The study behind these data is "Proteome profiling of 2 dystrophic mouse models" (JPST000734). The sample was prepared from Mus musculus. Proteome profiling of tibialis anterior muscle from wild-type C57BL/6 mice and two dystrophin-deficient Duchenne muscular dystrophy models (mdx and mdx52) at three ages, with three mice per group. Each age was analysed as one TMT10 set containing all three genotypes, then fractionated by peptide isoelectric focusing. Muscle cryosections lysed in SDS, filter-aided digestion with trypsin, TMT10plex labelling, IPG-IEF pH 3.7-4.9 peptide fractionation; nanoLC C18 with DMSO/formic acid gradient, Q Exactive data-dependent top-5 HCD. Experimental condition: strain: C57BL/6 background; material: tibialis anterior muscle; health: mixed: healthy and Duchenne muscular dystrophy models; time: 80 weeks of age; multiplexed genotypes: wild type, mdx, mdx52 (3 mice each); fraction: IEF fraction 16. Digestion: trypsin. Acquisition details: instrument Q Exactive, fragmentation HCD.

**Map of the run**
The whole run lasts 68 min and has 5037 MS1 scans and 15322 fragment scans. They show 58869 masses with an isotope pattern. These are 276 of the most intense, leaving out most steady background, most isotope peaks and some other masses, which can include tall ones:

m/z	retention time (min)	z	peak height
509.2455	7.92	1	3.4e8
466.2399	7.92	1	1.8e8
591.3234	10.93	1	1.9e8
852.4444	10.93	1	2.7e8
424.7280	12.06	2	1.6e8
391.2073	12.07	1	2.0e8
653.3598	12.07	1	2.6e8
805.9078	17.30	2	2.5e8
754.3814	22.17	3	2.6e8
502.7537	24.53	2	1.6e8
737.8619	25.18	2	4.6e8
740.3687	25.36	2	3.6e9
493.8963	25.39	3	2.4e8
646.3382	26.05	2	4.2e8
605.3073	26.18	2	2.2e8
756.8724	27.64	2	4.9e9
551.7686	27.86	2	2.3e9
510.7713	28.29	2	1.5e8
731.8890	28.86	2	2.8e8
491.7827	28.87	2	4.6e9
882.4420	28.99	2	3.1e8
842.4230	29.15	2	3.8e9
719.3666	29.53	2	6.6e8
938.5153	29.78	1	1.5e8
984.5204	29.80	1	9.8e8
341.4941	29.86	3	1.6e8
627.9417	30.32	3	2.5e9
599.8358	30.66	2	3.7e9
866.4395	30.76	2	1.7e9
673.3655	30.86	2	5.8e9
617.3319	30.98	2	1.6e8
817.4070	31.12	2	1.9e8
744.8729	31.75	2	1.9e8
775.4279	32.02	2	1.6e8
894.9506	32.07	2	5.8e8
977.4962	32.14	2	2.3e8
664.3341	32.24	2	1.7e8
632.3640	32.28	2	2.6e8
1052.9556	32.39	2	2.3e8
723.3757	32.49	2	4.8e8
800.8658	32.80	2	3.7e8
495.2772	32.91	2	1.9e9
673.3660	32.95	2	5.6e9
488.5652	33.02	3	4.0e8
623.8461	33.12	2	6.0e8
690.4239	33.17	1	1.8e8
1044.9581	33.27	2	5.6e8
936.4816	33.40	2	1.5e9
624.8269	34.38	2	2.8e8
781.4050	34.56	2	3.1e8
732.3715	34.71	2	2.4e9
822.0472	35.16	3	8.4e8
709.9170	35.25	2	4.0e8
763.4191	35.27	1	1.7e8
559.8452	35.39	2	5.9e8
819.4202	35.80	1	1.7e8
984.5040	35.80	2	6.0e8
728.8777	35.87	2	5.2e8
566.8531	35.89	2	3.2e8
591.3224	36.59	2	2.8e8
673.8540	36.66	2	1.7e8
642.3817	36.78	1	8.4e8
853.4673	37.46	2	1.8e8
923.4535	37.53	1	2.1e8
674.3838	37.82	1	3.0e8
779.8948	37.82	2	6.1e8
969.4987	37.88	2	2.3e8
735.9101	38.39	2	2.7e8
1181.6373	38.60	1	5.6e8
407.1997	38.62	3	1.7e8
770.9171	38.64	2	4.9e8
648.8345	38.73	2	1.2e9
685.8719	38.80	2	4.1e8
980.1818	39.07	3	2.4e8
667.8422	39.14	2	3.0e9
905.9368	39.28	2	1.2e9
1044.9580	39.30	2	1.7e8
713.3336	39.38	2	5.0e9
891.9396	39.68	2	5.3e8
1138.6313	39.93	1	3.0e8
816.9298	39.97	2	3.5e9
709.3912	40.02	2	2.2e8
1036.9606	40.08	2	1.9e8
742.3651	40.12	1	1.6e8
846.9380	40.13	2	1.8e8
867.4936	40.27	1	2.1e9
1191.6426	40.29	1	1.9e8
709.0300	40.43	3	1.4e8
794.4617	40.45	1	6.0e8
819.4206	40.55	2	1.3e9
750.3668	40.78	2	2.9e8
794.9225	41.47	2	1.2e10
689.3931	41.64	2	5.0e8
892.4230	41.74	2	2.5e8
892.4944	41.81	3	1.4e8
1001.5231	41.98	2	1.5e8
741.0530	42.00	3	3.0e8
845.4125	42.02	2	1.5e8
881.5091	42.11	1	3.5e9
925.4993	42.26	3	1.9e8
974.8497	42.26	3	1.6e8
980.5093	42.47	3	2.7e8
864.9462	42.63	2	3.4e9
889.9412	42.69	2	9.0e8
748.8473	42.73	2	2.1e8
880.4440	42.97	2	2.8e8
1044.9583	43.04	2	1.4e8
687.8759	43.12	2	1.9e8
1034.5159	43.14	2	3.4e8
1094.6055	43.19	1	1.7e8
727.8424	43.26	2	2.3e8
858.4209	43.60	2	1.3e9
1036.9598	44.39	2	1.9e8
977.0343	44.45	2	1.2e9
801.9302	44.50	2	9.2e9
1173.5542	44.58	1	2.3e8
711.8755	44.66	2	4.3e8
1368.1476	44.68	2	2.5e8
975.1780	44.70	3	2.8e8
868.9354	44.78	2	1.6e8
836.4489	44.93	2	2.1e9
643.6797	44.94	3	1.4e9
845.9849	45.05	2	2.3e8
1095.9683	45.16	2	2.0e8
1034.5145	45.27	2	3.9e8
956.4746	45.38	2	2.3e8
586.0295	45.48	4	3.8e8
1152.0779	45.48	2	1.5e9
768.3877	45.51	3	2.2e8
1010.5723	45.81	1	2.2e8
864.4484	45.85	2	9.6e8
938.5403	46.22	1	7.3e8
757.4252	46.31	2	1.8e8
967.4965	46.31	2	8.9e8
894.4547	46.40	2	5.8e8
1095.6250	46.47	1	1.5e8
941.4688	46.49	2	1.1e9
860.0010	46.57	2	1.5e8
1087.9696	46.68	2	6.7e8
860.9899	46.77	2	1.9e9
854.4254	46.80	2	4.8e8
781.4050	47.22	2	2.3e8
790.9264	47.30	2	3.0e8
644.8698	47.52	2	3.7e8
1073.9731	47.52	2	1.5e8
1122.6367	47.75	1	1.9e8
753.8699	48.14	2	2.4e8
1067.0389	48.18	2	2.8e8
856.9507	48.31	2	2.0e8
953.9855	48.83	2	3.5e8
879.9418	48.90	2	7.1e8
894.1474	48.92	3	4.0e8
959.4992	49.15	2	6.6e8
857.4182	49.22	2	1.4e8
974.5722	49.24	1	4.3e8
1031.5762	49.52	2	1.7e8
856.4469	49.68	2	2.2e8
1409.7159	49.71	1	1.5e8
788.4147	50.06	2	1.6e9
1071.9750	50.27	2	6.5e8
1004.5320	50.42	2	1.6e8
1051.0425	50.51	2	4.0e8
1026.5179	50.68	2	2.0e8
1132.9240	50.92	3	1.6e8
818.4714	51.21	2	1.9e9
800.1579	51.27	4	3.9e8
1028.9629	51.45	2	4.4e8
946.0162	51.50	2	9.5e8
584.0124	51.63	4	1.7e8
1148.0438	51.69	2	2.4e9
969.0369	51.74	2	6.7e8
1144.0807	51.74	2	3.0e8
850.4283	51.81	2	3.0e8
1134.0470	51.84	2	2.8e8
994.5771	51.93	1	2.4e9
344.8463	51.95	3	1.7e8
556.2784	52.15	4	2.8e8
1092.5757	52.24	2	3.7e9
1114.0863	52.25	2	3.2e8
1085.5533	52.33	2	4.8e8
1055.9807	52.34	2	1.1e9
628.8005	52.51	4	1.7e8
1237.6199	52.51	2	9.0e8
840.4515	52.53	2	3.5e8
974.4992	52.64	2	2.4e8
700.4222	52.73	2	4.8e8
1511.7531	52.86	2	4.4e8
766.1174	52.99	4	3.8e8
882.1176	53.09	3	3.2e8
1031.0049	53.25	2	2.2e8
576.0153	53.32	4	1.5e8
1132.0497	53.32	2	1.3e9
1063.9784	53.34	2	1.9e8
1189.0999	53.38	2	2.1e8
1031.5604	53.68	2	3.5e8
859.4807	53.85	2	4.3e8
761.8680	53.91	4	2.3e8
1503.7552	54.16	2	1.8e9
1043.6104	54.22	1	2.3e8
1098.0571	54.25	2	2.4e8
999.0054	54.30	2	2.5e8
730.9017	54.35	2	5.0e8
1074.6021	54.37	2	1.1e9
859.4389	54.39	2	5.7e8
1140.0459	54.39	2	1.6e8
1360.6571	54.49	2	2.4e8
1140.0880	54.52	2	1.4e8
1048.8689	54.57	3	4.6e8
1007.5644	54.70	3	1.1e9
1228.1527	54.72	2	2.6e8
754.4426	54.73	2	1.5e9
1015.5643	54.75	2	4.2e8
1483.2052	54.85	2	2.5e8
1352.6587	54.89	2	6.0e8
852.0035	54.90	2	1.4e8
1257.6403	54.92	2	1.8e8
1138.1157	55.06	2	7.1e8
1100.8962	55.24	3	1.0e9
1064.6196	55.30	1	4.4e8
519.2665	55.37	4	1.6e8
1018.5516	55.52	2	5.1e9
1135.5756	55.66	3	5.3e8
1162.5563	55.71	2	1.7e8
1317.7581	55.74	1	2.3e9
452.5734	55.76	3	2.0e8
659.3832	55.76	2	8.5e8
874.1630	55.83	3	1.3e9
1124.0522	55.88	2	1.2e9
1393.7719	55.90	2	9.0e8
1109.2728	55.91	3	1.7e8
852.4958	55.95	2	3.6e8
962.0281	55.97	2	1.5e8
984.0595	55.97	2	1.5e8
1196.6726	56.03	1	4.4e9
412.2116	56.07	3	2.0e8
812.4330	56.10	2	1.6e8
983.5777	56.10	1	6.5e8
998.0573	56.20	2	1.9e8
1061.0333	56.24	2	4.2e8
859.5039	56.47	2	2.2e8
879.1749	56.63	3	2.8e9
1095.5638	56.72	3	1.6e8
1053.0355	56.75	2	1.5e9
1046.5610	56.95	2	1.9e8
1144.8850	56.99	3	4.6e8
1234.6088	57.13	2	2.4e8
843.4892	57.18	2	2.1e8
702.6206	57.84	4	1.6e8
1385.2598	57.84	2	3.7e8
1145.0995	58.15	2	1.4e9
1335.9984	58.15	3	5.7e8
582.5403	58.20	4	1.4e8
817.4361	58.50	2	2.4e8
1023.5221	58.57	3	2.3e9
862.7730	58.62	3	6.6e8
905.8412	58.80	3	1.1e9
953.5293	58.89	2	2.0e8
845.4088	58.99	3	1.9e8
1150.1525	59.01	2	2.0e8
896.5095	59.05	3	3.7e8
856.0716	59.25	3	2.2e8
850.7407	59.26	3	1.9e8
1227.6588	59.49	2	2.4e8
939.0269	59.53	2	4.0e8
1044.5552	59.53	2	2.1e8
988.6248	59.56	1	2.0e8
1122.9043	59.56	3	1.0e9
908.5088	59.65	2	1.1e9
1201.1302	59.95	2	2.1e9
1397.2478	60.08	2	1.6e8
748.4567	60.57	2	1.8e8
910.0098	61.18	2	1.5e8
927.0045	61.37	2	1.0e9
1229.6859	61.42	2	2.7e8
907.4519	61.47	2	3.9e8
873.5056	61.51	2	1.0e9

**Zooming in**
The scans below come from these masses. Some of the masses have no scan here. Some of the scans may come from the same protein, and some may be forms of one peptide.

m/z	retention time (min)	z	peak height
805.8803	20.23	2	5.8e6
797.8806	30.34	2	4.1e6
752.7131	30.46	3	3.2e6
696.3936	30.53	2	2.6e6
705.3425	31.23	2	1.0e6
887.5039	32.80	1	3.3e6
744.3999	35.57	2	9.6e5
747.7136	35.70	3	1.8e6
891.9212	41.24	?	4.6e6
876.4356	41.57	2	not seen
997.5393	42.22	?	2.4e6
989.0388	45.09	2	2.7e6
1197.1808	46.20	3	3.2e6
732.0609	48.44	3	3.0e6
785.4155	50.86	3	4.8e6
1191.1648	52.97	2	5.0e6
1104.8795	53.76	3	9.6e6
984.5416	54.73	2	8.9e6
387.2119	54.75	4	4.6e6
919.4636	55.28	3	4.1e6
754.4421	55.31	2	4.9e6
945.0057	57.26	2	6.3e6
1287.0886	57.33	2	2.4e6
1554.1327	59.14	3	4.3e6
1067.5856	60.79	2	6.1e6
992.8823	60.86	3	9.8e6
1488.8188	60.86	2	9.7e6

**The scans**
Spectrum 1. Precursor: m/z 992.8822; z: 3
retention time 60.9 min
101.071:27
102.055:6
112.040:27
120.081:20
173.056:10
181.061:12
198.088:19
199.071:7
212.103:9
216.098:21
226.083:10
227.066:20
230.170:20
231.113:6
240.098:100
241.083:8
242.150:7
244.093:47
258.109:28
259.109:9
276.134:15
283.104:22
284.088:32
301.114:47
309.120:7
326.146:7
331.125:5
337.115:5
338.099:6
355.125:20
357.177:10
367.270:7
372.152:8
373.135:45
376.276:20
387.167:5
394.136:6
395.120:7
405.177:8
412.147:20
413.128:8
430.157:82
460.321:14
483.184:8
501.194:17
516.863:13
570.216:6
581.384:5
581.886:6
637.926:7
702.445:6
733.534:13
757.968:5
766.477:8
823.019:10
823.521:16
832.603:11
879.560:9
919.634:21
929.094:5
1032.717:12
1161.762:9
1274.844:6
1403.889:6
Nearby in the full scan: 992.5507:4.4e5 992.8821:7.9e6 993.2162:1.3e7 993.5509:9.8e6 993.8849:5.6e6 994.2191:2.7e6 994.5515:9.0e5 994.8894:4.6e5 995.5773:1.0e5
Fragment matches: 376.276 = y1 +K[TMT6plex]; 733.534 = y2 +K[TMT6plex]; 367.270 = y2(2+); 832.603 = y3 +V; 919.634 = y4 +S; 460.321 = y4(2+); 1032.717 = y5 +L; 516.863 = y5(2+); 1161.762 = y6 +E; 581.384 = y6(2+); 1274.844 = y7 +L; 637.926 = y7(2+); 1403.889 = y8 +E; 702.445 = y8(2+); 766.477 = y9(2+) +Q; 823.019 = y10(2+) +L; 879.560 = y11(2+) +I; 929.094 = y12(2+) +V; 258.109 = b2 +[Acetyl]-SQ; 373.135 = b3 +D; 430.157 = b4 +G; 501.194 = b5 +A; 757.968 = y9-NH3(2+); 240.098 = b2-H2O; 241.083 = b2-NH3; 355.125 = b3-H2O; 412.147 = b4-H2O; 413.128 = b4-NH3; 483.184 = b5-H2O; 570.216 = b6-H2O; 102.055 = a1; 173.056 = int DG; 198.088 = int SQ-H2O; 216.098 = int SQ; 242.150 = int LQ; 244.093 = int QD; 276.134 = int QF; 301.114 = int QDG; 331.125 = int DGAS; 357.177 = int QEV; 372.152 = int QDGA; 387.167 = int FQE-H2O; 405.177 = int FQE; 101.071 = imm(Q); 120.081 = imm(F); 230.170 = intact tag; 581.886 = y6(2+)+i; 823.521 = y10(2+)+i
Best candidate: [Acetyl]-SQDGASQFQEVILQELELSVK[TMT6plex]K[TMT6plex]
Conf.: 99%

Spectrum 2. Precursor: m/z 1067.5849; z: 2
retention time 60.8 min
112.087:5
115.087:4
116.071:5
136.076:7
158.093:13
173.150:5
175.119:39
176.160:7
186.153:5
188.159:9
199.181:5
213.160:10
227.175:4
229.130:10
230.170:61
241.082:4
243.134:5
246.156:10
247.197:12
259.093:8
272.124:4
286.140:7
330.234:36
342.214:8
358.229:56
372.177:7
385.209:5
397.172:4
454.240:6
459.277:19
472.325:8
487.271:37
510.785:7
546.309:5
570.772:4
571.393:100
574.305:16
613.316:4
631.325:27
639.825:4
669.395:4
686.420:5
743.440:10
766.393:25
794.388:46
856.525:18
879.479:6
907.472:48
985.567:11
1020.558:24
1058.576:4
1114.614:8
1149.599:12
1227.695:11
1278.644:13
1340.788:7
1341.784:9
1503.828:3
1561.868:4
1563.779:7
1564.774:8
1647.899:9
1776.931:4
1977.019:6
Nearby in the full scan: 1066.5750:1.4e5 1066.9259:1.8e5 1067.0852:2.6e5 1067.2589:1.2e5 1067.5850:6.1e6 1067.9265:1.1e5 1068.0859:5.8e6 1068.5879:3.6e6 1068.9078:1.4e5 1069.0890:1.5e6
Fragment matches: 175.119 = y1 +R; 246.156 = y2 +A; 472.325 = y4 +LL; 571.393 = y5 +V; 686.420 = y6 +D; 743.440 = y7 +G; 856.525 = y8 +I; 985.567 = y9 +E; 1114.614 = y10 +E; 1227.695 = y11 +I; 1340.788 = y12 +L; 1647.899 = y15 +SGY; 1776.931 = y16 +E; 358.229 = b1 +[TMT6plex]-Q; 487.271 = b2 +E; 574.305 = b3 +S; 631.325 = b4 +G; 794.388 = b5 +Y; 907.472 = b6 +L; 1020.558 = b7 +I; 1149.599 = b8 +E; 1278.644 = b9 +E; 1563.779 = b12 +IGD; 158.093 = y1-NH3; 229.130 = y2-NH3; 342.214 = y3-NH3; 669.395 = y6-NH3; 613.316 = b4-H2O; 330.234 = a1; 459.277 = a2; 546.309 = a3; 766.393 = a5; 879.479 = a6; 1058.576 = p-H2O(2+); 199.181 = int LI-CO; 213.160 = int VL; 227.175 = int LI; 241.082 = int EE-H2O; 243.134 = int IE; 259.093 = int EE; 272.124 = int GDV; 286.140 = int IGD; 372.177 = int IEE; 385.209 = int IGDV; 112.087 = imm(R-NH3); 136.076 = imm(Y); 230.170 = intact tag; 1341.784 = y12+i; 1564.774 = b12+i
Best candidate: [TMT6plex]-QESGYLIEEIGDVLLAR
Conf.: 99%

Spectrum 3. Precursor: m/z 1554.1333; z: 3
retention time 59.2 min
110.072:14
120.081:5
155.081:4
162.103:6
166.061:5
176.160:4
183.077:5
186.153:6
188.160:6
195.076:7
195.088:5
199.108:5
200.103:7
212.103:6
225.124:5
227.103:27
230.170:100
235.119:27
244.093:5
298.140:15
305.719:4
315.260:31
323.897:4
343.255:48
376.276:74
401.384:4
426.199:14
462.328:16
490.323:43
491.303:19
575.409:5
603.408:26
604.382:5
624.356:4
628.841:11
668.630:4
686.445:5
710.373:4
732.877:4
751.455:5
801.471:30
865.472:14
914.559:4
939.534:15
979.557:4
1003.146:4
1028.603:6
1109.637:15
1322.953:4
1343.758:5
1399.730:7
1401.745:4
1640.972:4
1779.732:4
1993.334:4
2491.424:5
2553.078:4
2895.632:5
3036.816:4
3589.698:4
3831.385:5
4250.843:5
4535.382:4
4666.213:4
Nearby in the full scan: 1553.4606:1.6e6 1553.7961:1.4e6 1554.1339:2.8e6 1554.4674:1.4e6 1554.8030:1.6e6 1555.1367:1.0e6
Fragment matches: 376.276 = y1 +K[TMT6plex]; 491.303 = y2 +D; 604.382 = y3 +I; 751.455 = y4 +F; 939.534 = y6 +ST; 1109.637 = y8 +GI; 1343.758 = y10 +PH; 343.255 = b1 +[TMT6plex]-I; 490.323 = b2 +F; 603.408 = b3 +L; 865.472 = b5 +M[Oxidation]D; 686.445 = b4-CH4SO; 801.471 = b5-CH4SO; 914.559 = b6-CH4SO; 1028.603 = b7-CH4SO; 3589.698 = b31-NH3; 315.260 = a1; 462.328 = a2; 575.409 = a3; 195.088 = int HG; 199.108 = int PE-CO; 200.103 = int AQ; 212.103 = int NP; 227.103 = int PE; 235.119 = int PH; 244.093 = int NE; 298.140 = int PEA; 426.199 = int PEAQ; 110.072 = imm(H); 120.081 = imm(F); 230.170 = intact tag
Best candidate: [TMT6plex]-IFLM[Oxidation]DLNEQNPEAQALEISGGLDQESLNPHGISTFIDK[TMT6plex] isolated at M+2
Conf.: 80%
Also possible: anything else (20%)

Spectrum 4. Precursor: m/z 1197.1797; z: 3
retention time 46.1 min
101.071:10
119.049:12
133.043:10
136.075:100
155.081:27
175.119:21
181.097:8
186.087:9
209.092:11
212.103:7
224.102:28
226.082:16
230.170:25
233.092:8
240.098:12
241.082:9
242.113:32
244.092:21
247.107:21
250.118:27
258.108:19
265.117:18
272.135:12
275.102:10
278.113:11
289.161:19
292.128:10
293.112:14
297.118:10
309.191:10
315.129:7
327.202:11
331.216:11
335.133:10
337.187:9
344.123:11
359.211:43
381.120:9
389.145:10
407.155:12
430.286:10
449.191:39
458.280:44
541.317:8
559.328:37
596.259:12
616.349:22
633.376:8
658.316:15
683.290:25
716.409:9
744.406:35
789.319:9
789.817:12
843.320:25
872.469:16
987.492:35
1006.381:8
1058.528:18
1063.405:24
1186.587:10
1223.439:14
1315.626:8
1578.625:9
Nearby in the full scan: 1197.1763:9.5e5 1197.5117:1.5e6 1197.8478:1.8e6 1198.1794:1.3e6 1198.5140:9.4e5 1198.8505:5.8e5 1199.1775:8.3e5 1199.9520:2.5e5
Fragment matches: 175.119 = y1 +R; 289.161 = y2 +N; 449.191 = y3 +C[Carbamidomethyl]; 596.259 = y4 +F; 683.290 = y5 +S; 843.320 = y6 +C[Carbamidomethyl]; 1006.381 = y7 +Y; 1063.405 = y8 +G; 1223.439 = y9 +C[Carbamidomethyl]; 789.319 = y13(2+); 359.211 = b1 +[TMT6plex]-E; 458.280 = b2 +V; 559.328 = b3 +T; 616.349 = b4 +G; 744.406 = b5 +Q; 872.469 = b6 +Q; 987.492 = b7 +D; 1058.528 = b8 +A; 1186.587 = b9 +Q; 1315.626 = b10 +E; 272.135 = y2-NH3; 541.317 = b3-H2O; 331.216 = a1; 430.286 = a2; 716.409 = a5; 155.081 = int PG; 186.087 = int GQ; 224.102 = int PGS-H2O; 240.098 = int QE-H2O; 242.113 = int PGS; 244.092 = int QD; 250.118 = int NY-CO; 258.108 = int QE; 265.117 = int EY-CO; 275.102 = int EY-H2O; 278.113 = int NY; 292.128 = int YQ; 293.112 = int EY; 315.129 = int QDA; 381.120 = int C[Carbamidomethyl]GY; 389.145 = int YEN-H2O; 407.155 = int YEN; 101.071 = imm(Q); 133.043 = imm(C(cam)); 136.075 = imm(Y); 230.170 = intact tag; 789.817 = y13(2+)+i
Best candidate: [TMT6plex]-EVTGQQDAQEYENYQPGSLC[Carbamidomethyl]GYC[Carbamidomethyl]SFC[Carbamidomethyl]NR
Conf.: 99%

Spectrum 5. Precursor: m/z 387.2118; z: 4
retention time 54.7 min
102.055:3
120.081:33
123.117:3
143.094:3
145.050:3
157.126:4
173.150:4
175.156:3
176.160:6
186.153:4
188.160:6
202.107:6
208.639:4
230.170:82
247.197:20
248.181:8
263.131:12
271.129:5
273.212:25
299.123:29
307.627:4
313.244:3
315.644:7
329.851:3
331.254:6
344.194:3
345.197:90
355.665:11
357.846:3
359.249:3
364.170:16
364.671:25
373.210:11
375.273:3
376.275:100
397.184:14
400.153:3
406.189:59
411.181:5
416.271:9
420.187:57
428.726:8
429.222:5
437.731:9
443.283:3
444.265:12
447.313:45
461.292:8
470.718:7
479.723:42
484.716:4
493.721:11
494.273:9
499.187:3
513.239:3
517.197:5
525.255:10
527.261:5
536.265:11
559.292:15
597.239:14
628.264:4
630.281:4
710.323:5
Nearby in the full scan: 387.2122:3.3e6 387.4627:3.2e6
Fragment matches: -
Best candidate: none found

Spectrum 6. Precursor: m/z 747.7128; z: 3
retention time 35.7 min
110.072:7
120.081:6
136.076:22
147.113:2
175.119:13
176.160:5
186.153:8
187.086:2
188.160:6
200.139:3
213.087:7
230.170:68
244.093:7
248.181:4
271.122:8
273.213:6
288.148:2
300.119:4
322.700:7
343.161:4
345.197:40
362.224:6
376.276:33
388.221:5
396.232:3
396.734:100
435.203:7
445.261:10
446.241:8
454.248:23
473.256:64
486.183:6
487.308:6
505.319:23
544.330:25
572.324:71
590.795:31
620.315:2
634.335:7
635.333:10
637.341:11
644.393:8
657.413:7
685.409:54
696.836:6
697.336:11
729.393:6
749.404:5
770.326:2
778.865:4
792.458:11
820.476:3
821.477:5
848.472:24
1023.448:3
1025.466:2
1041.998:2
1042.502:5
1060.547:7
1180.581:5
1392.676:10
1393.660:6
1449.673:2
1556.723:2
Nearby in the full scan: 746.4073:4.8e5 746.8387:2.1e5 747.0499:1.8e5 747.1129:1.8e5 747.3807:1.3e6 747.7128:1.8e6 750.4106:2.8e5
Fragment matches: 376.276 = y1 +K[TMT6plex]; 505.319 = y2 +E; 792.458 = y4 +MR; 396.734 = y4(2+); 454.248 = y5(2+) +D; 1180.581 = y8 +SAD; 590.795 = y8(2+); 1392.676 = y10 +PD; 696.836 = y10(2+); 345.197 = b1 +[TMT6plex]-D; 473.256 = b2 +Q; 572.324 = b3 +V; 685.409 = b4 +I; 848.472 = b5 +Y; 1060.547 = b7 +PD; 487.308 = y2-H2O; 644.393 = y3-NH3; 322.700 = y3-NH3(2+); 388.221 = y4-NH3(2+); 445.261 = a2; 544.330 = a3; 657.413 = a4; 820.476 = a5; 213.087 = int PD; 288.148 = int MR; 300.119 = int PDS; 486.183 = int PDSAD; 136.076 = imm(Y); 230.170 = intact tag; 697.336 = y10(2+)+i; 821.477 = a5+i
Best candidate: [TMT6plex]-DQVIYPDSADDMREK[TMT6plex] isolated at M+1
Conf.: 99%

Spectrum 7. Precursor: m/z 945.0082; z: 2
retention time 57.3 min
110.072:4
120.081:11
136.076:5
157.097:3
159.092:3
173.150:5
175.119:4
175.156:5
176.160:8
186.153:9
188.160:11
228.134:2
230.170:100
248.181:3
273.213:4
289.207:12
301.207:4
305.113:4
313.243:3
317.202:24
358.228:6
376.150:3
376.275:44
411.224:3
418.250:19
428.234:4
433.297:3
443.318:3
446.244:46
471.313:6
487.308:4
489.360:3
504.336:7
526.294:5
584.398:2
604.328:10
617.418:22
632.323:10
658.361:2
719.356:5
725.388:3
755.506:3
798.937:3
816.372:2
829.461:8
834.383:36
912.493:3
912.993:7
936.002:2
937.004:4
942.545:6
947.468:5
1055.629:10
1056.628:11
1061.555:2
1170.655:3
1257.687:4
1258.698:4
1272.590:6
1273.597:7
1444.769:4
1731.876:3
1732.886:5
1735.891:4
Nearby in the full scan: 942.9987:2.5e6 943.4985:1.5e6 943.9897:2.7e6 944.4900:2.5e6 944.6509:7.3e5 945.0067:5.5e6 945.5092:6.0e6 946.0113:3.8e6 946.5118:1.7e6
Fragment matches: 376.275 = y1 +K[TMT6plex]; 504.336 = y2 +Q; 617.418 = y3 +L; 829.461 = y5 +N[Ammonia-loss]D; 942.545 = y6 +L; 1055.629 = y7 +L; 1170.655 = y8 +D; 1257.687 = y9 +S; 317.202 = b1 +[TMT6plex]-S; 446.244 = b2 +E; 632.323 = b3 +W; 719.356 = b4 +S; 834.383 = b5 +D; 947.468 = b6 +L; 1272.590 = b9 +LN[Ammonia-loss]D; 487.308 = y2-NH3; 428.234 = b2-H2O; 816.372 = b5-H2O; 289.207 = a1; 418.250 = a2; 604.328 = a3; 936.002 = p-H2O(2+); 159.092 = imm(W); 230.170 = intact tag; 1056.628 = y7+i; 1258.698 = y9+i; 1273.597 = b9+i
Best candidate: [TMT6plex]-SEWSDLLN[Ammonia-loss]DLQK[TMT6plex]
Conf.: 75%
Also possible: anything else (25%)

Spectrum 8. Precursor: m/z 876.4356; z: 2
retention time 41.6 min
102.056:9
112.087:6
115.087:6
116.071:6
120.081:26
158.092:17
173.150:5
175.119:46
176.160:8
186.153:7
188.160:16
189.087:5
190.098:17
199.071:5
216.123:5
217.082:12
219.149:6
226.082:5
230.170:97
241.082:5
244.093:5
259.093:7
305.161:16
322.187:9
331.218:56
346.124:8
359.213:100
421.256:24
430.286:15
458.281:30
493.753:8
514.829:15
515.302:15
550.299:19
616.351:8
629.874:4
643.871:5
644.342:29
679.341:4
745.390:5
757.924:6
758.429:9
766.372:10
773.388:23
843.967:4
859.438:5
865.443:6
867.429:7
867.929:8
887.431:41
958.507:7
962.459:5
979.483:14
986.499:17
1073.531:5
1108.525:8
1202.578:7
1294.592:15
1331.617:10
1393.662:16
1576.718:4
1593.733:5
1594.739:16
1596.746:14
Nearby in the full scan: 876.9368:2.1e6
Fragment matches: 175.119 = y1 +R; 322.187 = y2 +F; 421.256 = y3 +V; 550.299 = y4 +E; 679.341 = y5 +E; 766.372 = y6 +S; 865.443 = y7 +V; 979.483 = y8 +N; 1108.525 = y9 +E; 1294.592 = y11 +GE; 1393.662 = y12 +V; 359.213 = b1 +[TMT6plex]-E; 458.281 = b2 +V; 515.302 = b3 +G; 644.342 = b4 +E; 773.388 = b5 +E; 887.431 = b6 +N; 986.499 = b7 +V; 1073.531 = b8 +S; 1202.578 = b9 +E; 1331.617 = b10 +E; 158.092 = y1-NH3; 305.161 = y2-NH3; 962.459 = y8-NH3; 331.218 = a1; 430.286 = a2; 616.351 = a4; 745.390 = a5; 859.438 = a6; 958.507 = a7; 867.429 = p-H2O(2+); 867.929 = p-NH3(2+); 189.087 = int SE-CO; 199.071 = int SE-H2O; 217.082 = int SE; 226.082 = int EN-H2O; 241.082 = int EE-H2O; 244.093 = int EN; 259.093 = int EE; 346.124 = int SEE; 102.056 = imm(E); 112.087 = imm(R-NH3); 120.081 = imm(F); 230.170 = intact tag
Best candidate: [TMT6plex]-EVGEENVSEEVFR
Conf.: 99%

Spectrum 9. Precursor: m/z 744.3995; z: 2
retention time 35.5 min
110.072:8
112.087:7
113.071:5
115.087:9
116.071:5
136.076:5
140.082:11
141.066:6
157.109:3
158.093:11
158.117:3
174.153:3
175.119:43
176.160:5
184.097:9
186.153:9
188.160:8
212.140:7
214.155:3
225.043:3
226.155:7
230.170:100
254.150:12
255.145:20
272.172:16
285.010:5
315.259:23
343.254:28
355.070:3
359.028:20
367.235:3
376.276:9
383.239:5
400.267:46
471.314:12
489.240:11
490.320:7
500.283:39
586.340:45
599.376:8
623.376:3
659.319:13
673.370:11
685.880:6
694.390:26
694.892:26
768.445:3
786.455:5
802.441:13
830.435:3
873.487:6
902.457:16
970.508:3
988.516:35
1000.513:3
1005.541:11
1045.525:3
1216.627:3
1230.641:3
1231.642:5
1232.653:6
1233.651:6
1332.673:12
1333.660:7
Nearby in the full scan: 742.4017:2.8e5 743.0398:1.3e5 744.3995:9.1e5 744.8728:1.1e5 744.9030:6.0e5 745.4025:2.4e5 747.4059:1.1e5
Fragment matches: 175.119 = y1 +R; 272.172 = y2 +P; 500.283 = y3 +K[Succinyl]; 902.457 = y7; 343.254 = b1 +[TMT6plex]-I; 471.314 = b2 +Q; 586.340 = b3 +D; 673.370 = b4 +S; 786.455 = b5 +L; 873.487 = b6 +S; 988.516 = b7 +D; 1216.627 = b8 +K[Succinyl]; 157.109 = y1-H2O; 158.093 = y1-NH3; 255.145 = y2-NH3; 768.445 = b5-H2O; 970.508 = b7-H2O; 315.259 = a1; 112.087 = imm(R-NH3); 230.170 = intact tag
Best candidate: [TMT6plex]-IQDSLSDK[Succinyl]PR
Conf.: 90%

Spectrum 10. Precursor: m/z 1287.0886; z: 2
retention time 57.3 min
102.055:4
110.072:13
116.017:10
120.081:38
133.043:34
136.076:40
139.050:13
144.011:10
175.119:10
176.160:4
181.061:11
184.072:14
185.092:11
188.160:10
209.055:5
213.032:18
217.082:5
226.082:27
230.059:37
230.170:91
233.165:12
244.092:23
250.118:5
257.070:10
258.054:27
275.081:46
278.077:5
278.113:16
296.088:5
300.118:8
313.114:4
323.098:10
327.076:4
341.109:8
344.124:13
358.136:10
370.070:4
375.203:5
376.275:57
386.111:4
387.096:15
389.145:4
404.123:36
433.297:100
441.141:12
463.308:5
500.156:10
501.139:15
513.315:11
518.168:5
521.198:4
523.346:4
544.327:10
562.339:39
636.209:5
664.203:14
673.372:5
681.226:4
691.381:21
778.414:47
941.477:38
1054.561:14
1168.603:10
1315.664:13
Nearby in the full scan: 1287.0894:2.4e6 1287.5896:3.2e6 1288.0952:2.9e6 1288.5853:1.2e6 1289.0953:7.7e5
Fragment matches: 376.275 = y1 +K[TMT6plex]; 433.297 = y2 +G; 562.339 = y3 +E; 691.381 = y4 +E; 778.414 = y5 +S; 941.477 = y6 +Y; 1054.561 = y7 +L; 1168.603 = y8 +N; 1315.664 = y9 +F; 275.081 = b2 +C[Carbamidomethyl]N; 404.123 = b3 +E; 518.168 = b4 +N; 681.226 = b5 +Y; 544.327 = y3-H2O; 673.372 = y4-H2O; 257.070 = b2-H2O; 258.054 = b2-NH3; 386.111 = b3-H2O; 387.096 = b3-NH3; 500.156 = b4-H2O; 501.139 = b4-NH3; 664.203 = b5-NH3; 133.043 = a1; 217.082 = int TD; 226.082 = int NE-H2O; 244.092 = int NE; 250.118 = int NY-CO; 278.113 = int NY; 358.136 = int NEN; 375.203 = int IFN; 521.198 = int NENY; 102.055 = imm(E); 120.081 = imm(F); 136.076 = imm(Y); 230.170 = intact tag
Best candidate: C[Carbamidomethyl]NENYTTDFIFNLYSEEGK[TMT6plex]
Conf.: 99%

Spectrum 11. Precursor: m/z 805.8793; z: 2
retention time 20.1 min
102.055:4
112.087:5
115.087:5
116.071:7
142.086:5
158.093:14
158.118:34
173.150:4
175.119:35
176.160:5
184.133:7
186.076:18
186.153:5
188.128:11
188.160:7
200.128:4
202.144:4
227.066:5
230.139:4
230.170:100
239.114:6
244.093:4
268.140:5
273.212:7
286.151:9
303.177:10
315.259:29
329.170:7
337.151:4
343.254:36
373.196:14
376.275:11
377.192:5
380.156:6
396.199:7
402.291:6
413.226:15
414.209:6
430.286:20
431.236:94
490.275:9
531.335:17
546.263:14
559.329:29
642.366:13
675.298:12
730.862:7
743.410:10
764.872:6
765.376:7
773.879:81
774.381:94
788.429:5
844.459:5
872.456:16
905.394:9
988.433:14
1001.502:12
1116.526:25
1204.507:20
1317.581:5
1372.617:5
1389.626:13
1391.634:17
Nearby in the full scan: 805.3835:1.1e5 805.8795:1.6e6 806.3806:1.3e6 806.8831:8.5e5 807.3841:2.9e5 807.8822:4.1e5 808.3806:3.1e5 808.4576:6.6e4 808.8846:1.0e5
Fragment matches: 175.119 = y1 +R; 303.177 = y2 +Q; 431.236 = y3 +Q; 546.263 = y4 +D; 905.394 = y7 +TEQ[Deamidated]; 343.254 = b1 +[TMT6plex]-L; 430.286 = b2 +S; 559.329 = b3 +E; 158.093 = y1-NH3; 286.151 = y2-NH3; 413.226 = y3-H2O; 414.209 = y3-NH3; 988.433 = y8-CH4SO; 1204.507 = y10-CH4SO; 642.366 = b4-CH4SO; 743.410 = b5-CH4SO; 872.456 = b6-CH4SO; 1001.502 = b7-CH4SO; 1116.526 = b8-CH4SO; 315.259 = a1; 402.291 = a2; 531.335 = a3; 773.879 = p-CH4SO(2+); 102.055 = imm(E); 112.087 = imm(R-NH3); 230.170 = intact tag; 774.381 = p-CH4SO(2+)+i
Best candidate: [TMT6plex]-LSEM[Oxidation]TEQ[Deamidated]DQQR
Conf.: 98%

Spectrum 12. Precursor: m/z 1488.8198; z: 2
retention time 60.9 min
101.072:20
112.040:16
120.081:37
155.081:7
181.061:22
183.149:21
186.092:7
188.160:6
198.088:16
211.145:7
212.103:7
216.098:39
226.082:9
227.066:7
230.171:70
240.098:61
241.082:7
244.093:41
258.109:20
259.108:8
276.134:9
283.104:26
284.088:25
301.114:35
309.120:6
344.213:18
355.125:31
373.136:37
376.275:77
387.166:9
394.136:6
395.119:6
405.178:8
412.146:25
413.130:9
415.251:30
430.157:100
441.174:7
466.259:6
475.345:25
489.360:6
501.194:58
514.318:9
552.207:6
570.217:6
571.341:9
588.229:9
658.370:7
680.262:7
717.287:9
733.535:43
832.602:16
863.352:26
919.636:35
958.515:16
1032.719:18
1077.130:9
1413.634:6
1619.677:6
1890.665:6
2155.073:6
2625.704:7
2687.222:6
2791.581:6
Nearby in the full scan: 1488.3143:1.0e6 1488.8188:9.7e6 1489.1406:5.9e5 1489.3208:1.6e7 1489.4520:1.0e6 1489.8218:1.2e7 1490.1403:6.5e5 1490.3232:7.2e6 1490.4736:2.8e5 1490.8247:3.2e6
Same neutral mass as scan 1, in a different charge state and at about the same time. The peaks in common include that scan's b3, b4, b5, y1, y2, y3, y4 and y5.
Fragment matches: 376.275 = y1 +K[TMT6plex]; 733.535 = y2 +K[TMT6plex]; 832.602 = y3 +V; 919.636 = y4 +S; 1032.719 = y5 +L; 258.109 = b2 +[Acetyl]-SQ; 373.136 = b3 +D; 430.157 = b4 +G; 501.194 = b5 +A; 588.229 = b6 +S; 863.352 = b8 +QF; 240.098 = b2-H2O; 241.082 = b2-NH3; 355.125 = b3-H2O; 412.146 = b4-H2O; 413.130 = b4-NH3; 570.217 = b6-H2O; 198.088 = int SQ-H2O; 216.098 = int SQ; 244.093 = int QD; 276.134 = int QF; 301.114 = int QDG; 387.166 = int FQE-H2O; 405.178 = int FQE; 101.072 = imm(Q); 120.081 = imm(F); 230.171 = intact tag
Best candidate: [Acetyl]-SQDGASQFQEVILQELELSVK[TMT6plex]K[TMT6plex]
Conf.: 98%

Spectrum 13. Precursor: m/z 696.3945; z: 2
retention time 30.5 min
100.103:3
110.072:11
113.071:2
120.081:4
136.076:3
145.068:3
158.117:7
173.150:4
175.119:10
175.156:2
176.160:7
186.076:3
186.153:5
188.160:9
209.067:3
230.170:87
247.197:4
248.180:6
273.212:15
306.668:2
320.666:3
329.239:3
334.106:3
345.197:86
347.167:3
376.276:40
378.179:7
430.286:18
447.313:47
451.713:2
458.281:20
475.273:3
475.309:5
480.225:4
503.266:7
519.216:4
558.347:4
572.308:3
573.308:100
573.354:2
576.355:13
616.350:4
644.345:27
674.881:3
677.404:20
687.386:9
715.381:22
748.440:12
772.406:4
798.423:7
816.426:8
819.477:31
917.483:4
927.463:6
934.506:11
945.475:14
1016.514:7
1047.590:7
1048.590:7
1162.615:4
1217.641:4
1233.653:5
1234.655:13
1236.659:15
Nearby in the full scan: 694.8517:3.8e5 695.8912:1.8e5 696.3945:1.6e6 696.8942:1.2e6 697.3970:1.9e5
Fragment matches: 376.276 = y1 +K[TMT6plex]; 447.313 = y2 +A; 576.355 = y3 +E; 677.404 = y4 +T; 748.440 = y5 +A; 819.477 = y6 +A; 934.506 = y7 +D; 1047.590 = y8 +I; 345.197 = b1 +[TMT6plex]-D; 458.281 = b2 +I; 573.308 = b3 +D; 644.345 = b4 +A; 715.381 = b5 +A; 816.426 = b6 +T; 945.475 = b7 +E; 1016.514 = b8 +A; 558.347 = y3-H2O; 917.483 = y7-NH3; 798.423 = b6-H2O; 927.463 = b7-H2O; 430.286 = a2; 616.350 = a4; 687.386 = p-H2O(2+); 230.170 = intact tag; 1048.590 = y8+i
Best candidate: [TMT6plex]-DIDAATEAK[TMT6plex]
Conf.: 99%

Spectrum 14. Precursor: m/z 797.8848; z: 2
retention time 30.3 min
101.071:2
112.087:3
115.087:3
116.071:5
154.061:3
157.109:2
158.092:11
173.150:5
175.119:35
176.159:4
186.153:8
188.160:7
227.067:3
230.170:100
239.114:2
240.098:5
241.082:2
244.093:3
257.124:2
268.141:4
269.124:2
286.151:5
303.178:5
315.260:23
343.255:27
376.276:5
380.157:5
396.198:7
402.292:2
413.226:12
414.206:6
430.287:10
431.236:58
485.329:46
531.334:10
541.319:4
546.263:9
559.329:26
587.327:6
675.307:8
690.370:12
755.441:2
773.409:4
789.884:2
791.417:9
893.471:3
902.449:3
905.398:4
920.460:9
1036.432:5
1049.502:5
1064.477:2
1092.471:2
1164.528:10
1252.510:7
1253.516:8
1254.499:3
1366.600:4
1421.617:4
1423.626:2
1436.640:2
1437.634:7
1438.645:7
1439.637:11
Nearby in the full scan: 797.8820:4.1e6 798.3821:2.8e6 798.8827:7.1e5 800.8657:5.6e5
Compared with scan 11, this peptide measures about 15.99 Da lighter. Recurring here: that scan's b1, b2, b3, y1, y2, y3, y4 and y7.
Fragment matches: 175.119 = y1 +R; 303.178 = y2 +Q; 431.236 = y3 +Q; 546.263 = y4 +D; 675.307 = y5 +Q[Deamidated]; 905.398 = y7 +TE; 1036.432 = y8 +M; 1252.510 = y10 +SE; 343.255 = b1 +[TMT6plex]-L; 430.287 = b2 +S; 559.329 = b3 +E; 690.370 = b4 +M; 791.417 = b5 +T; 920.460 = b6 +E; 1049.502 = b7 +Q[Deamidated]; 1164.528 = b8 +D; 157.109 = y1-H2O; 158.092 = y1-NH3; 286.151 = y2-NH3; 413.226 = y3-H2O; 414.206 = y3-NH3; 541.319 = b3-H2O; 773.409 = b5-H2O; 902.449 = b6-H2O; 315.260 = a1; 402.292 = a2; 531.334 = a3; 244.093 = int DQ; 257.124 = int QQ; 101.071 = imm(Q); 112.087 = imm(R-NH3); 230.170 = intact tag; 1253.516 = y10+i
Best candidate: [TMT6plex]-LSEMTEQ[Deamidated]DQQR
Conf.: 99%

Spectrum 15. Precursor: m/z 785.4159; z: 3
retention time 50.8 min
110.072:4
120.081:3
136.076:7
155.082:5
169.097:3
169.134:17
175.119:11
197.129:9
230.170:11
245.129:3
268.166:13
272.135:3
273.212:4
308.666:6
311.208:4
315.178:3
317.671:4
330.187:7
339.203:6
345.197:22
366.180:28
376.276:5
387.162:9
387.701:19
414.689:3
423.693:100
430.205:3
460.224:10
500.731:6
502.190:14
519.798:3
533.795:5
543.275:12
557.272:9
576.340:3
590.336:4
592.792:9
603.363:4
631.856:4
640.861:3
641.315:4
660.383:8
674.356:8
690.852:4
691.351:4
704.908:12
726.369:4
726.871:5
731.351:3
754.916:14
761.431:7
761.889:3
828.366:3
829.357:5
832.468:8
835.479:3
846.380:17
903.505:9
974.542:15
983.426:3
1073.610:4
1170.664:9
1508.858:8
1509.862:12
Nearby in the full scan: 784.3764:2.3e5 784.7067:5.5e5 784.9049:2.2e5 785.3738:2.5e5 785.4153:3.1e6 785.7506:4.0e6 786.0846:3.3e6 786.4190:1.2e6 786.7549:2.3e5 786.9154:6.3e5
Fragment matches: 175.119 = y1 +R; 603.363 = y5; 660.383 = y6 +G; 761.431 = y7 +T; 832.468 = y8 +A; 903.505 = y9 +A; 974.542 = y10 +A; 1073.610 = y11 +V; 1170.664 = y12 +P; 1508.858 = y16; 345.197 = b1 +[TMT6plex]-D; 460.224 = b2 +D; 308.666 = b3(2+) +R; 731.351 = b4 +D; 366.180 = b4(2+); 846.380 = b5 +D; 423.693 = b5(2+); 500.731 = b7(2+) +PG; 557.272 = b8(2+) +L; 592.792 = b9(2+) +A; 641.315 = b10(2+) +P; 690.852 = b11(2+) +V; 726.369 = b12(2+) +A; 761.889 = b13(2+) +A; 828.366 = b5-H2O; 829.357 = b5-NH3; 414.689 = b5-H2O(2+); 983.426 = b7-NH3; 155.082 = int PG; 169.097 = int AP; 169.134 = int PV-CO; 197.129 = int PV; 245.129 = int PF; 268.166 = int PGL; 272.135 = int DR; 339.203 = int PGLA; 387.162 = int DRD; 502.190 = int DRDD; 120.081 = imm(F); 230.170 = intact tag; 691.351 = b11(2+)+i; 726.871 = b12(2+)+i; 1509.862 = y16+i
Best candidate: [TMT6plex]-DDRDDPGLAPVAAATGPFLAR
Conf.: 99%

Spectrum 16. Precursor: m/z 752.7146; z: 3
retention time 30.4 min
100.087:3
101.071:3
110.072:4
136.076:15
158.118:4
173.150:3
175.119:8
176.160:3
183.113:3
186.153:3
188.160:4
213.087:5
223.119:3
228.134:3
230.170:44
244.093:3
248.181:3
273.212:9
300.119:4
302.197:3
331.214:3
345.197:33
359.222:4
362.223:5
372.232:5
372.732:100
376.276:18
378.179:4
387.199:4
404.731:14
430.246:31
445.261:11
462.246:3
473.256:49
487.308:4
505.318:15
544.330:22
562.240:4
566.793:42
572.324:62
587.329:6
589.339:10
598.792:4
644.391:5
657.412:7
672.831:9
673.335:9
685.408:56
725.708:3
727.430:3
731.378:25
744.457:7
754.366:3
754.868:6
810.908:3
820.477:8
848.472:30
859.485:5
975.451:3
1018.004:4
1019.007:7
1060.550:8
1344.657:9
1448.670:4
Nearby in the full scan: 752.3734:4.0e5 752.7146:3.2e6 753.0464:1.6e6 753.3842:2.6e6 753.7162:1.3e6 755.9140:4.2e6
Fragment matches: 376.276 = y1 +K[TMT6plex]; 505.318 = y2 +E; 331.214 = y3(2+) +R; 404.731 = y4(2+) +M[Oxidation]; 462.246 = y5(2+) +D; 598.792 = y8(2+) +SAD; 345.197 = b1 +[TMT6plex]-D; 473.256 = b2 +Q; 572.324 = b3 +V; 685.408 = b4 +I; 848.472 = b5 +Y; 1060.550 = b7 +PD; 1448.670 = b11; 487.308 = y2-H2O; 644.391 = y3-NH3; 744.457 = y4-CH4SO; 372.732 = y4-CH4SO(2+); 859.485 = y5-CH4SO; 430.246 = y5-CH4SO(2+); 566.793 = y8-CH4SO(2+); 1344.657 = y10-CH4SO; 445.261 = a2; 544.330 = a3; 657.412 = a4; 820.477 = a5; 731.378 = p-CH4SO(3+); 213.087 = int PD; 228.134 = int QV; 300.119 = int PDS; 101.071 = imm(Q); 136.076 = imm(Y); 230.170 = intact tag
Best candidate: [TMT6plex]-DQVIYPDSADDM[Oxidation]REK[TMT6plex]
Conf.: 99%

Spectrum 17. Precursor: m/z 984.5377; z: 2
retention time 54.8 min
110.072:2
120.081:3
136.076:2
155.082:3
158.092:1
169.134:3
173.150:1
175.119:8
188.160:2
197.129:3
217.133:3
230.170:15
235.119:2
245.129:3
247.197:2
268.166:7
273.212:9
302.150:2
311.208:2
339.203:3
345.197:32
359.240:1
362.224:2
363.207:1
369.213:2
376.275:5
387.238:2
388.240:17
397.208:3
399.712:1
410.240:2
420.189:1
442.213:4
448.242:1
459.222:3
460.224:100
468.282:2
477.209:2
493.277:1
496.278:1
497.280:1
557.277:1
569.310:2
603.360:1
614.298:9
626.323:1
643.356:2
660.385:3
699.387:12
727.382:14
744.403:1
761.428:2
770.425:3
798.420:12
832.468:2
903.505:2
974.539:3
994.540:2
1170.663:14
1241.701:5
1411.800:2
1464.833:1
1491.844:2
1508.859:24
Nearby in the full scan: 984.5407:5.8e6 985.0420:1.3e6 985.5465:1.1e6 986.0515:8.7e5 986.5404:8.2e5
Compared with scan 15, the neutral mass is about 386.17 Da lighter. Recurring here: that scan's y5, y6, y7, y8, y9, y10, y12 and y16.
Fragment matches: 175.119 = y1 +R; 359.240 = y3 +LA; 603.360 = y5 +PF; 660.385 = y6 +G; 761.428 = y7 +T; 832.468 = y8 +A; 903.505 = y9 +A; 974.539 = y10 +A; 1170.663 = y12 +PV; 1241.701 = y13 +A; 1411.800 = y15 +GL; 1508.859 = y16 +P; 345.197 = b1 +[TMT6plex]-D; 460.224 = b2 +D; 557.277 = b3 +P; 614.298 = b4 +G; 727.382 = b5 +L; 798.420 = b6 +A; 994.540 = b8 +PV; 158.092 = y1-NH3; 643.356 = y6-NH3; 744.403 = y7-NH3; 1491.844 = y16-NH3; 442.213 = b2-H2O; 699.387 = a5; 770.425 = a6; 155.082 = int PG; 169.134 = int PV-CO; 197.129 = int PV; 217.133 = int PF-CO; 245.129 = int PF; 268.166 = int PGL; 302.150 = int GPF; 339.203 = int PGLA; 410.240 = int PVAAA; 120.081 = imm(F); 230.170 = intact tag
Best candidate: [TMT6plex]-DDPGLAPVAAATGPFLAR
Conf.: 99%

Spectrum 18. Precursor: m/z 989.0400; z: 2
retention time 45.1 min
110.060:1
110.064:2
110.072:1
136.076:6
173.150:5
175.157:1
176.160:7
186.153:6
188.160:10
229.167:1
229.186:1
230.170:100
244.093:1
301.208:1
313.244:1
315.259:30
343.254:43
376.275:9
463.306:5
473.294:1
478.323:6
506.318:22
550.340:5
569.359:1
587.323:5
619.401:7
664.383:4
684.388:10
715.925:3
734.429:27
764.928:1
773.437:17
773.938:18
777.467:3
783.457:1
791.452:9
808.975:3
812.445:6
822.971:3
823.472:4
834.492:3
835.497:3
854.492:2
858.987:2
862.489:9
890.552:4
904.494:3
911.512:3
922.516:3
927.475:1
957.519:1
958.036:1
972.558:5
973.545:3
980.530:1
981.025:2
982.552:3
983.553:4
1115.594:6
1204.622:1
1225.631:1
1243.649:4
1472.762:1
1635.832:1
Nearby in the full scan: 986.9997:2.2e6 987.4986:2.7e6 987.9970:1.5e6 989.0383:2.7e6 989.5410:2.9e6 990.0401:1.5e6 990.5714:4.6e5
Fragment matches: 904.494 = y6; 1115.594 = y8 +PN; 1243.649 = y10 +GA; 343.254 = b1 +[TMT6plex]-I; 506.318 = b2 +Y; 619.401 = b3 +L; 734.429 = b4 +D; 791.452 = b5 +G; 862.489 = b6 +A; 715.925 = b9(2+) +PNK[TMT6plex]; 773.437 = b10(2+) +D; 822.971 = b11(2+) +V; 922.516 = b13(2+) +AQ; 244.093 = y2-H2O; 1225.631 = y10-H2O; 764.928 = b10-NH3(2+); 315.259 = a1; 478.323 = a2; 834.492 = a6; 980.530 = p-NH3(2+); 473.294 = int K[TMT6plex]D; 569.359 = int PNK[TMT6plex]; 684.388 = int PNK[TMT6plex]D; 783.457 = int PNK[TMT6plex]DV; 854.492 = int PNK[TMT6plex]DVA; 136.076 = imm(Y); 230.170 = intact tag; 773.938 = b10(2+)+i; 823.472 = b11(2+)+i; 835.497 = a6+i; 981.025 = p-NH3(2+)+i
Best candidate: [TMT6plex]-IYLDGAPNK[TMT6plex]DVAQD
Conf.: 99%

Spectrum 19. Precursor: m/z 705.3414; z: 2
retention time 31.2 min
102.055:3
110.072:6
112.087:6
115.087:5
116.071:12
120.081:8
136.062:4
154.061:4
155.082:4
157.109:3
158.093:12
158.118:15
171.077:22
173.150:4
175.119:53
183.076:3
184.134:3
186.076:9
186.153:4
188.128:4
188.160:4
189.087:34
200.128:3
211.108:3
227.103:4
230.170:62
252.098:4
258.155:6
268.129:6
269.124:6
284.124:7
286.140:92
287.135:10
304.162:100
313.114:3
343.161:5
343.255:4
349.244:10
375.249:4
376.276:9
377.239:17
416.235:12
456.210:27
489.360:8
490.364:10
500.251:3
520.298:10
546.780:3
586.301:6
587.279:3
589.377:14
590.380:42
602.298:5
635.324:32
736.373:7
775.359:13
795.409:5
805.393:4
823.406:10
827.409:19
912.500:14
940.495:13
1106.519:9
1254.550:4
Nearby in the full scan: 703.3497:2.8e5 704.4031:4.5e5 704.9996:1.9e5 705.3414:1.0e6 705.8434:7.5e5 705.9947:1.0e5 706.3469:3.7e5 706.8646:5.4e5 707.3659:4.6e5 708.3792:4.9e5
Fragment matches: 175.119 = y1 +R; 304.162 = y2 +E; 587.279 = y5 +PAD; 775.359 = y7 +TS; 377.239 = b1 +[TMT6plex]-F; 520.298 = b2 +E[Methyl]; 635.324 = b3 +D; 736.373 = b4 +T; 823.406 = b5 +S; 1106.519 = b8 +PAD; 157.109 = y1-H2O; 158.093 = y1-NH3; 287.135 = y2-NH3; 805.393 = b5-H2O; 349.244 = a1; 795.409 = a5; 268.129 = int TSP-H2O; 284.124 = int PAD; 286.140 = int TSP; 102.055 = imm(E); 112.087 = imm(R-NH3); 120.081 = imm(F); 230.170 = intact tag
Best candidate: [TMT6plex]-FE[Methyl]DTSPADER
Conf.: 90%

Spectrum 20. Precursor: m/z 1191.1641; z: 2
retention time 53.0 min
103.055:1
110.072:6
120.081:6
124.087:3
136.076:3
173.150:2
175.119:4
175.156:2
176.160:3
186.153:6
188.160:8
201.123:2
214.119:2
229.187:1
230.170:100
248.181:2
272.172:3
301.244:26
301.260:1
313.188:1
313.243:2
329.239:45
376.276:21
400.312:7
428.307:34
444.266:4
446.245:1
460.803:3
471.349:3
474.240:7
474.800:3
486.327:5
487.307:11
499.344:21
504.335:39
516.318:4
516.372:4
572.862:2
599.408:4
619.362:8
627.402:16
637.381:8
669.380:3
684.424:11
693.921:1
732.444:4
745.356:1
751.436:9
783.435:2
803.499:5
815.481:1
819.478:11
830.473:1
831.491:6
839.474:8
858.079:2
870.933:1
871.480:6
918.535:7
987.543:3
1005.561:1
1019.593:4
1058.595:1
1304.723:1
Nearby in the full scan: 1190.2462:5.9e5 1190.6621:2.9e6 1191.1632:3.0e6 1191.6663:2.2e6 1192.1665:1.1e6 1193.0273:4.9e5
Fragment matches: 376.276 = y1 +K[TMT6plex]; 504.335 = y2 +Q; 619.362 = y3 +D; 732.444 = y4 +L; 819.478 = y5 +S; 1019.593 = y7 +TV; 1304.723 = y10 +N[Deamidated]GI; 329.239 = b1 +[TMT6plex]-V; 428.307 = b2 +V; 499.344 = b3 +A; 627.402 = b4 +Q; 684.424 = b5 +G; 831.491 = b6 +F; 1005.561 = b8 +SS; 486.327 = y2-H2O; 487.307 = y2-NH3; 987.543 = b8-H2O; 301.244 = a1; 400.312 = a2; 471.349 = a3; 599.408 = a4; 803.499 = a6; 201.123 = int TV; 120.081 = imm(F); 230.170 = intact tag
Best candidate: [TMT6plex]-VVAQGFSSAN[Deamidated]GITVSLDQK[TMT6plex] isolated at M+1
Conf.: 90%

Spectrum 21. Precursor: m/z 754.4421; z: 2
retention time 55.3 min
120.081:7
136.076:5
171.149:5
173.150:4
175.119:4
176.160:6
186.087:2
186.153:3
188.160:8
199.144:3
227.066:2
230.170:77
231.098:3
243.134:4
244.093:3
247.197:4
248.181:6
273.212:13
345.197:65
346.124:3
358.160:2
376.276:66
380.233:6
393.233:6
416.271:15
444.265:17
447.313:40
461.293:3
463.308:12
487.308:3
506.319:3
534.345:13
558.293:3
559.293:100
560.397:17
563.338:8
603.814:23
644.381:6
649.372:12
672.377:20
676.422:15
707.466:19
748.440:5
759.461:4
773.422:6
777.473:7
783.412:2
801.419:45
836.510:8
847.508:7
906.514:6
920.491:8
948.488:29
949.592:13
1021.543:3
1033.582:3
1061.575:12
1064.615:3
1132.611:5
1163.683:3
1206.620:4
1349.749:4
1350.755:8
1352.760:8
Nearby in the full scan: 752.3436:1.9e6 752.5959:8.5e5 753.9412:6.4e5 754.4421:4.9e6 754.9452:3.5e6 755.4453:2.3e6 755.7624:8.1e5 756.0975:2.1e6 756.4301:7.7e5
Fragment matches: 376.276 = y1 +K[TMT6plex]; 447.313 = y2 +A; 560.397 = y3 +L; 707.466 = y4 +F; 836.510 = y5 +E; 949.592 = y6 +L; 1064.615 = y7 +D; 1163.683 = y8 +V; 345.197 = b1 +[TMT6plex]-D; 444.265 = b2 +V; 559.293 = b3 +D; 672.377 = b4 +L; 801.419 = b5 +E; 948.488 = b6 +F; 1061.575 = b7 +L; 1132.611 = b8 +A; 783.412 = b5-H2O; 416.271 = a2; 644.381 = a4; 773.422 = a5; 920.491 = a6; 1033.582 = a7; 243.134 = int LE; 358.160 = int DLE; 120.081 = imm(F); 230.170 = intact tag
Best candidate: [TMT6plex]-DVDLEFLAK[TMT6plex]
Conf.: 99%

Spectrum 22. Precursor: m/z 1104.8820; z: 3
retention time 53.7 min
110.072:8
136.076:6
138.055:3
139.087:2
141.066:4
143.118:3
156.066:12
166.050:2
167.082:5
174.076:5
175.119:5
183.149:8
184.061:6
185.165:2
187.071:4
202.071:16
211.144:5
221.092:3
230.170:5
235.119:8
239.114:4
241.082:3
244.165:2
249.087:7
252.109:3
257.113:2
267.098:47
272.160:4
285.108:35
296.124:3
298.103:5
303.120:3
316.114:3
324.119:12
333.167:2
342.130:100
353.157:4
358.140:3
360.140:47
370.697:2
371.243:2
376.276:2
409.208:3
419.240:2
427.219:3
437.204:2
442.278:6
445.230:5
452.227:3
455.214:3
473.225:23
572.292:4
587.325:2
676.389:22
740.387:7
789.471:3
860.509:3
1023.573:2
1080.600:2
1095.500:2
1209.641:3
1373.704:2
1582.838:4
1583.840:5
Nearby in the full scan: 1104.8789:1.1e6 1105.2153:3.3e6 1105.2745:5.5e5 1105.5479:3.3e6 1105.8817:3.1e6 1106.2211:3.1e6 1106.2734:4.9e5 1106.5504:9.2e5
Fragment matches: -
Best candidate: unknown

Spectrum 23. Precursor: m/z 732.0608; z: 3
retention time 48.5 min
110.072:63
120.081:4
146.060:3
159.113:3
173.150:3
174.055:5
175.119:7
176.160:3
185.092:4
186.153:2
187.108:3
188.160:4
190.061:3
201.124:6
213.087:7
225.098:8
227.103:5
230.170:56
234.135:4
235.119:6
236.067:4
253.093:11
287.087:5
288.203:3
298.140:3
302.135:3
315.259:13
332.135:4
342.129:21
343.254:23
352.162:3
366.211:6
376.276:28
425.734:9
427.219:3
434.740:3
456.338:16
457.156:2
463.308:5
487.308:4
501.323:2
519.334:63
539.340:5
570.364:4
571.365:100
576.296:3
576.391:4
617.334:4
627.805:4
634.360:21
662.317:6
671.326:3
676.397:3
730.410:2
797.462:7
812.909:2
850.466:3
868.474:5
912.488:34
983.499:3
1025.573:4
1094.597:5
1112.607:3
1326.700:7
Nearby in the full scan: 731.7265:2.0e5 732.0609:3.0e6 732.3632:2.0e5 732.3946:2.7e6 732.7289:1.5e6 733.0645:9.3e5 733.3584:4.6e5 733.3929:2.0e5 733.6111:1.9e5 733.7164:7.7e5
Fragment matches: 376.276 = y1 +K[TMT6plex]; 519.334 = y2 +E[Methyl]; 634.360 = y3 +D; 366.211 = y4(2+) +P; 868.474 = y5 +H; 434.740 = y5(2+); 983.499 = y6 +D; 343.254 = b1 +[TMT6plex]-L; 456.338 = b2 +L; 571.365 = b3 +D; 797.462 = b5 +PE; 912.488 = b6 +D; 1025.573 = b7 +I; 1112.607 = b8 +S; 1326.700 = b10 +VD; 501.323 = y2-H2O; 617.334 = y3-NH3; 850.466 = y5-H2O; 425.734 = y5-H2O(2+); 576.296 = y8-H2O(2+); 1094.597 = b8-H2O; 315.259 = a1; 159.113 = int SV-CO; 185.092 = int DP-CO; 187.108 = int SV; 201.124 = int IS; 213.087 = int DP; 225.098 = int DH-CO; 227.103 = int PE; 235.119 = int HP; 253.093 = int DH; 302.135 = int SVD; 342.129 = int DPE; 352.162 = int VDH; 457.156 = int DPED; 110.072 = imm(H); 230.170 = intact tag
Best candidate: [TMT6plex]-LLDPEDISVDHPDE[Methyl]K[TMT6plex]
Conf.: 90%

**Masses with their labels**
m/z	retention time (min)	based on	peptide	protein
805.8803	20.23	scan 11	[TMT6plex]-LSEM[Oxidation]TEQ[Deamidated]DQQR	Ckmt2
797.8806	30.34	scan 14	[TMT6plex]-LSEMTEQ[Deamidated]DQQR	Ckmt2
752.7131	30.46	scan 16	[TMT6plex]-DQVIYPDSADDM[Oxidation]REK[TMT6plex]	Abcd2
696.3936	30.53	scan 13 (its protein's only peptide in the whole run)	[TMT6plex]-DIDAATEAK[TMT6plex]	Osbpl9 (rests on one peptide)
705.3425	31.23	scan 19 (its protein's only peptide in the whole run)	[TMT6plex]-FE[Methyl]DTSPADER	Trap1 (rests on one peptide)
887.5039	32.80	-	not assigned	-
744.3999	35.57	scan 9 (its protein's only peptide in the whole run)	[TMT6plex]-IQDSLSDK[Succinyl]PR	Pon3 (rests on one peptide)
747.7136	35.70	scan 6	[TMT6plex]-DQVIYPDSADDMREK[TMT6plex] isolated at M+1	Abcd2
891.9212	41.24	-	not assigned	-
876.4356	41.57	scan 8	[TMT6plex]-EVGEENVSEEVFR	Hrc
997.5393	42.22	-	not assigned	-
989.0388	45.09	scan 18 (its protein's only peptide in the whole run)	[TMT6plex]-IYLDGAPNK[TMT6plex]DVAQD	Usp47 (rests on one peptide)
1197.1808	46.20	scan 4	[TMT6plex]-EVTGQQDAQEYENYQPGSLC[Carbamidomethyl]GYC[Carbamidomethyl]SFC[Carbamidomethyl]NR	Hrc
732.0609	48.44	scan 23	[TMT6plex]-LLDPEDISVDHPDE[Methyl]K[TMT6plex]	Sptbn1
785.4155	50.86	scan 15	[TMT6plex]-DDRDDPGLAPVAAATGPFLAR	Kcna7
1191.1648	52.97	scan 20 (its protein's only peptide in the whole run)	[TMT6plex]-VVAQGFSSAN[Deamidated]GITVSLDQK[TMT6plex] isolated at M+1	Pon3 (rests on one peptide)
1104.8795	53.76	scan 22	not assigned	-
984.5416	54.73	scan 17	[TMT6plex]-DDPGLAPVAAATGPFLAR	Kcna7
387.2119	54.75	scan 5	not assigned	-
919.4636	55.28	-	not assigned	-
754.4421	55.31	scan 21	[TMT6plex]-DVDLEFLAK[TMT6plex]	Vcp
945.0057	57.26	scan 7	[TMT6plex]-SEWSDLLN[Ammonia-loss]DLQK[TMT6plex] (uncertain)	Pfkm, if the peptide is right
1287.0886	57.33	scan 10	C[Carbamidomethyl]NENYTTDFIFNLYSEEGK[TMT6plex]	Pfkm
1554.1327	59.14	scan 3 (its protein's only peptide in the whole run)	[TMT6plex]-IFLM[Oxidation]DLNEQNPEAQALEISGGLDQESLNPHGISTFIDK[TMT6plex] isolated at M+2 (uncertain)	Pon3, if the peptide is right (rests on one peptide)
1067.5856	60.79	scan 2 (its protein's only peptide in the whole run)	[TMT6plex]-QESGYLIEEIGDVLLAR	Arhgef1 (rests on one peptide)
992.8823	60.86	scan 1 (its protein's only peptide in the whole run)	[Acetyl]-SQDGASQFQEVILQELELSVK[TMT6plex]K[TMT6plex]	Ugp2 (rests on one peptide)
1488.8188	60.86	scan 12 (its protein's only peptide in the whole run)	[Acetyl]-SQDGASQFQEVILQELELSVK[TMT6plex]K[TMT6plex]	Ugp2 (rests on one peptide)

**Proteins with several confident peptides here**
- Scans 4 and 8: 2 peptides of Histidine rich calcium binding protein (Hrc, G5E8J6). These scans cover residues 97-109 and 647-674 of its 738 residues.
- Scans 9 and 20: 2 peptides of Serum paraoxonase/lactonase 3 (Pon3, Q62087). These scans cover residues 214-232 and 306-315 of its 354 residues. Scan 3 may belong here too.
- Scans 15 and 17: 2 peptides of Potassium voltage-gated channel subfamily A member 7 (Kcna7, Q17ST2). These scans cover residues 202-222 of its 489 residues.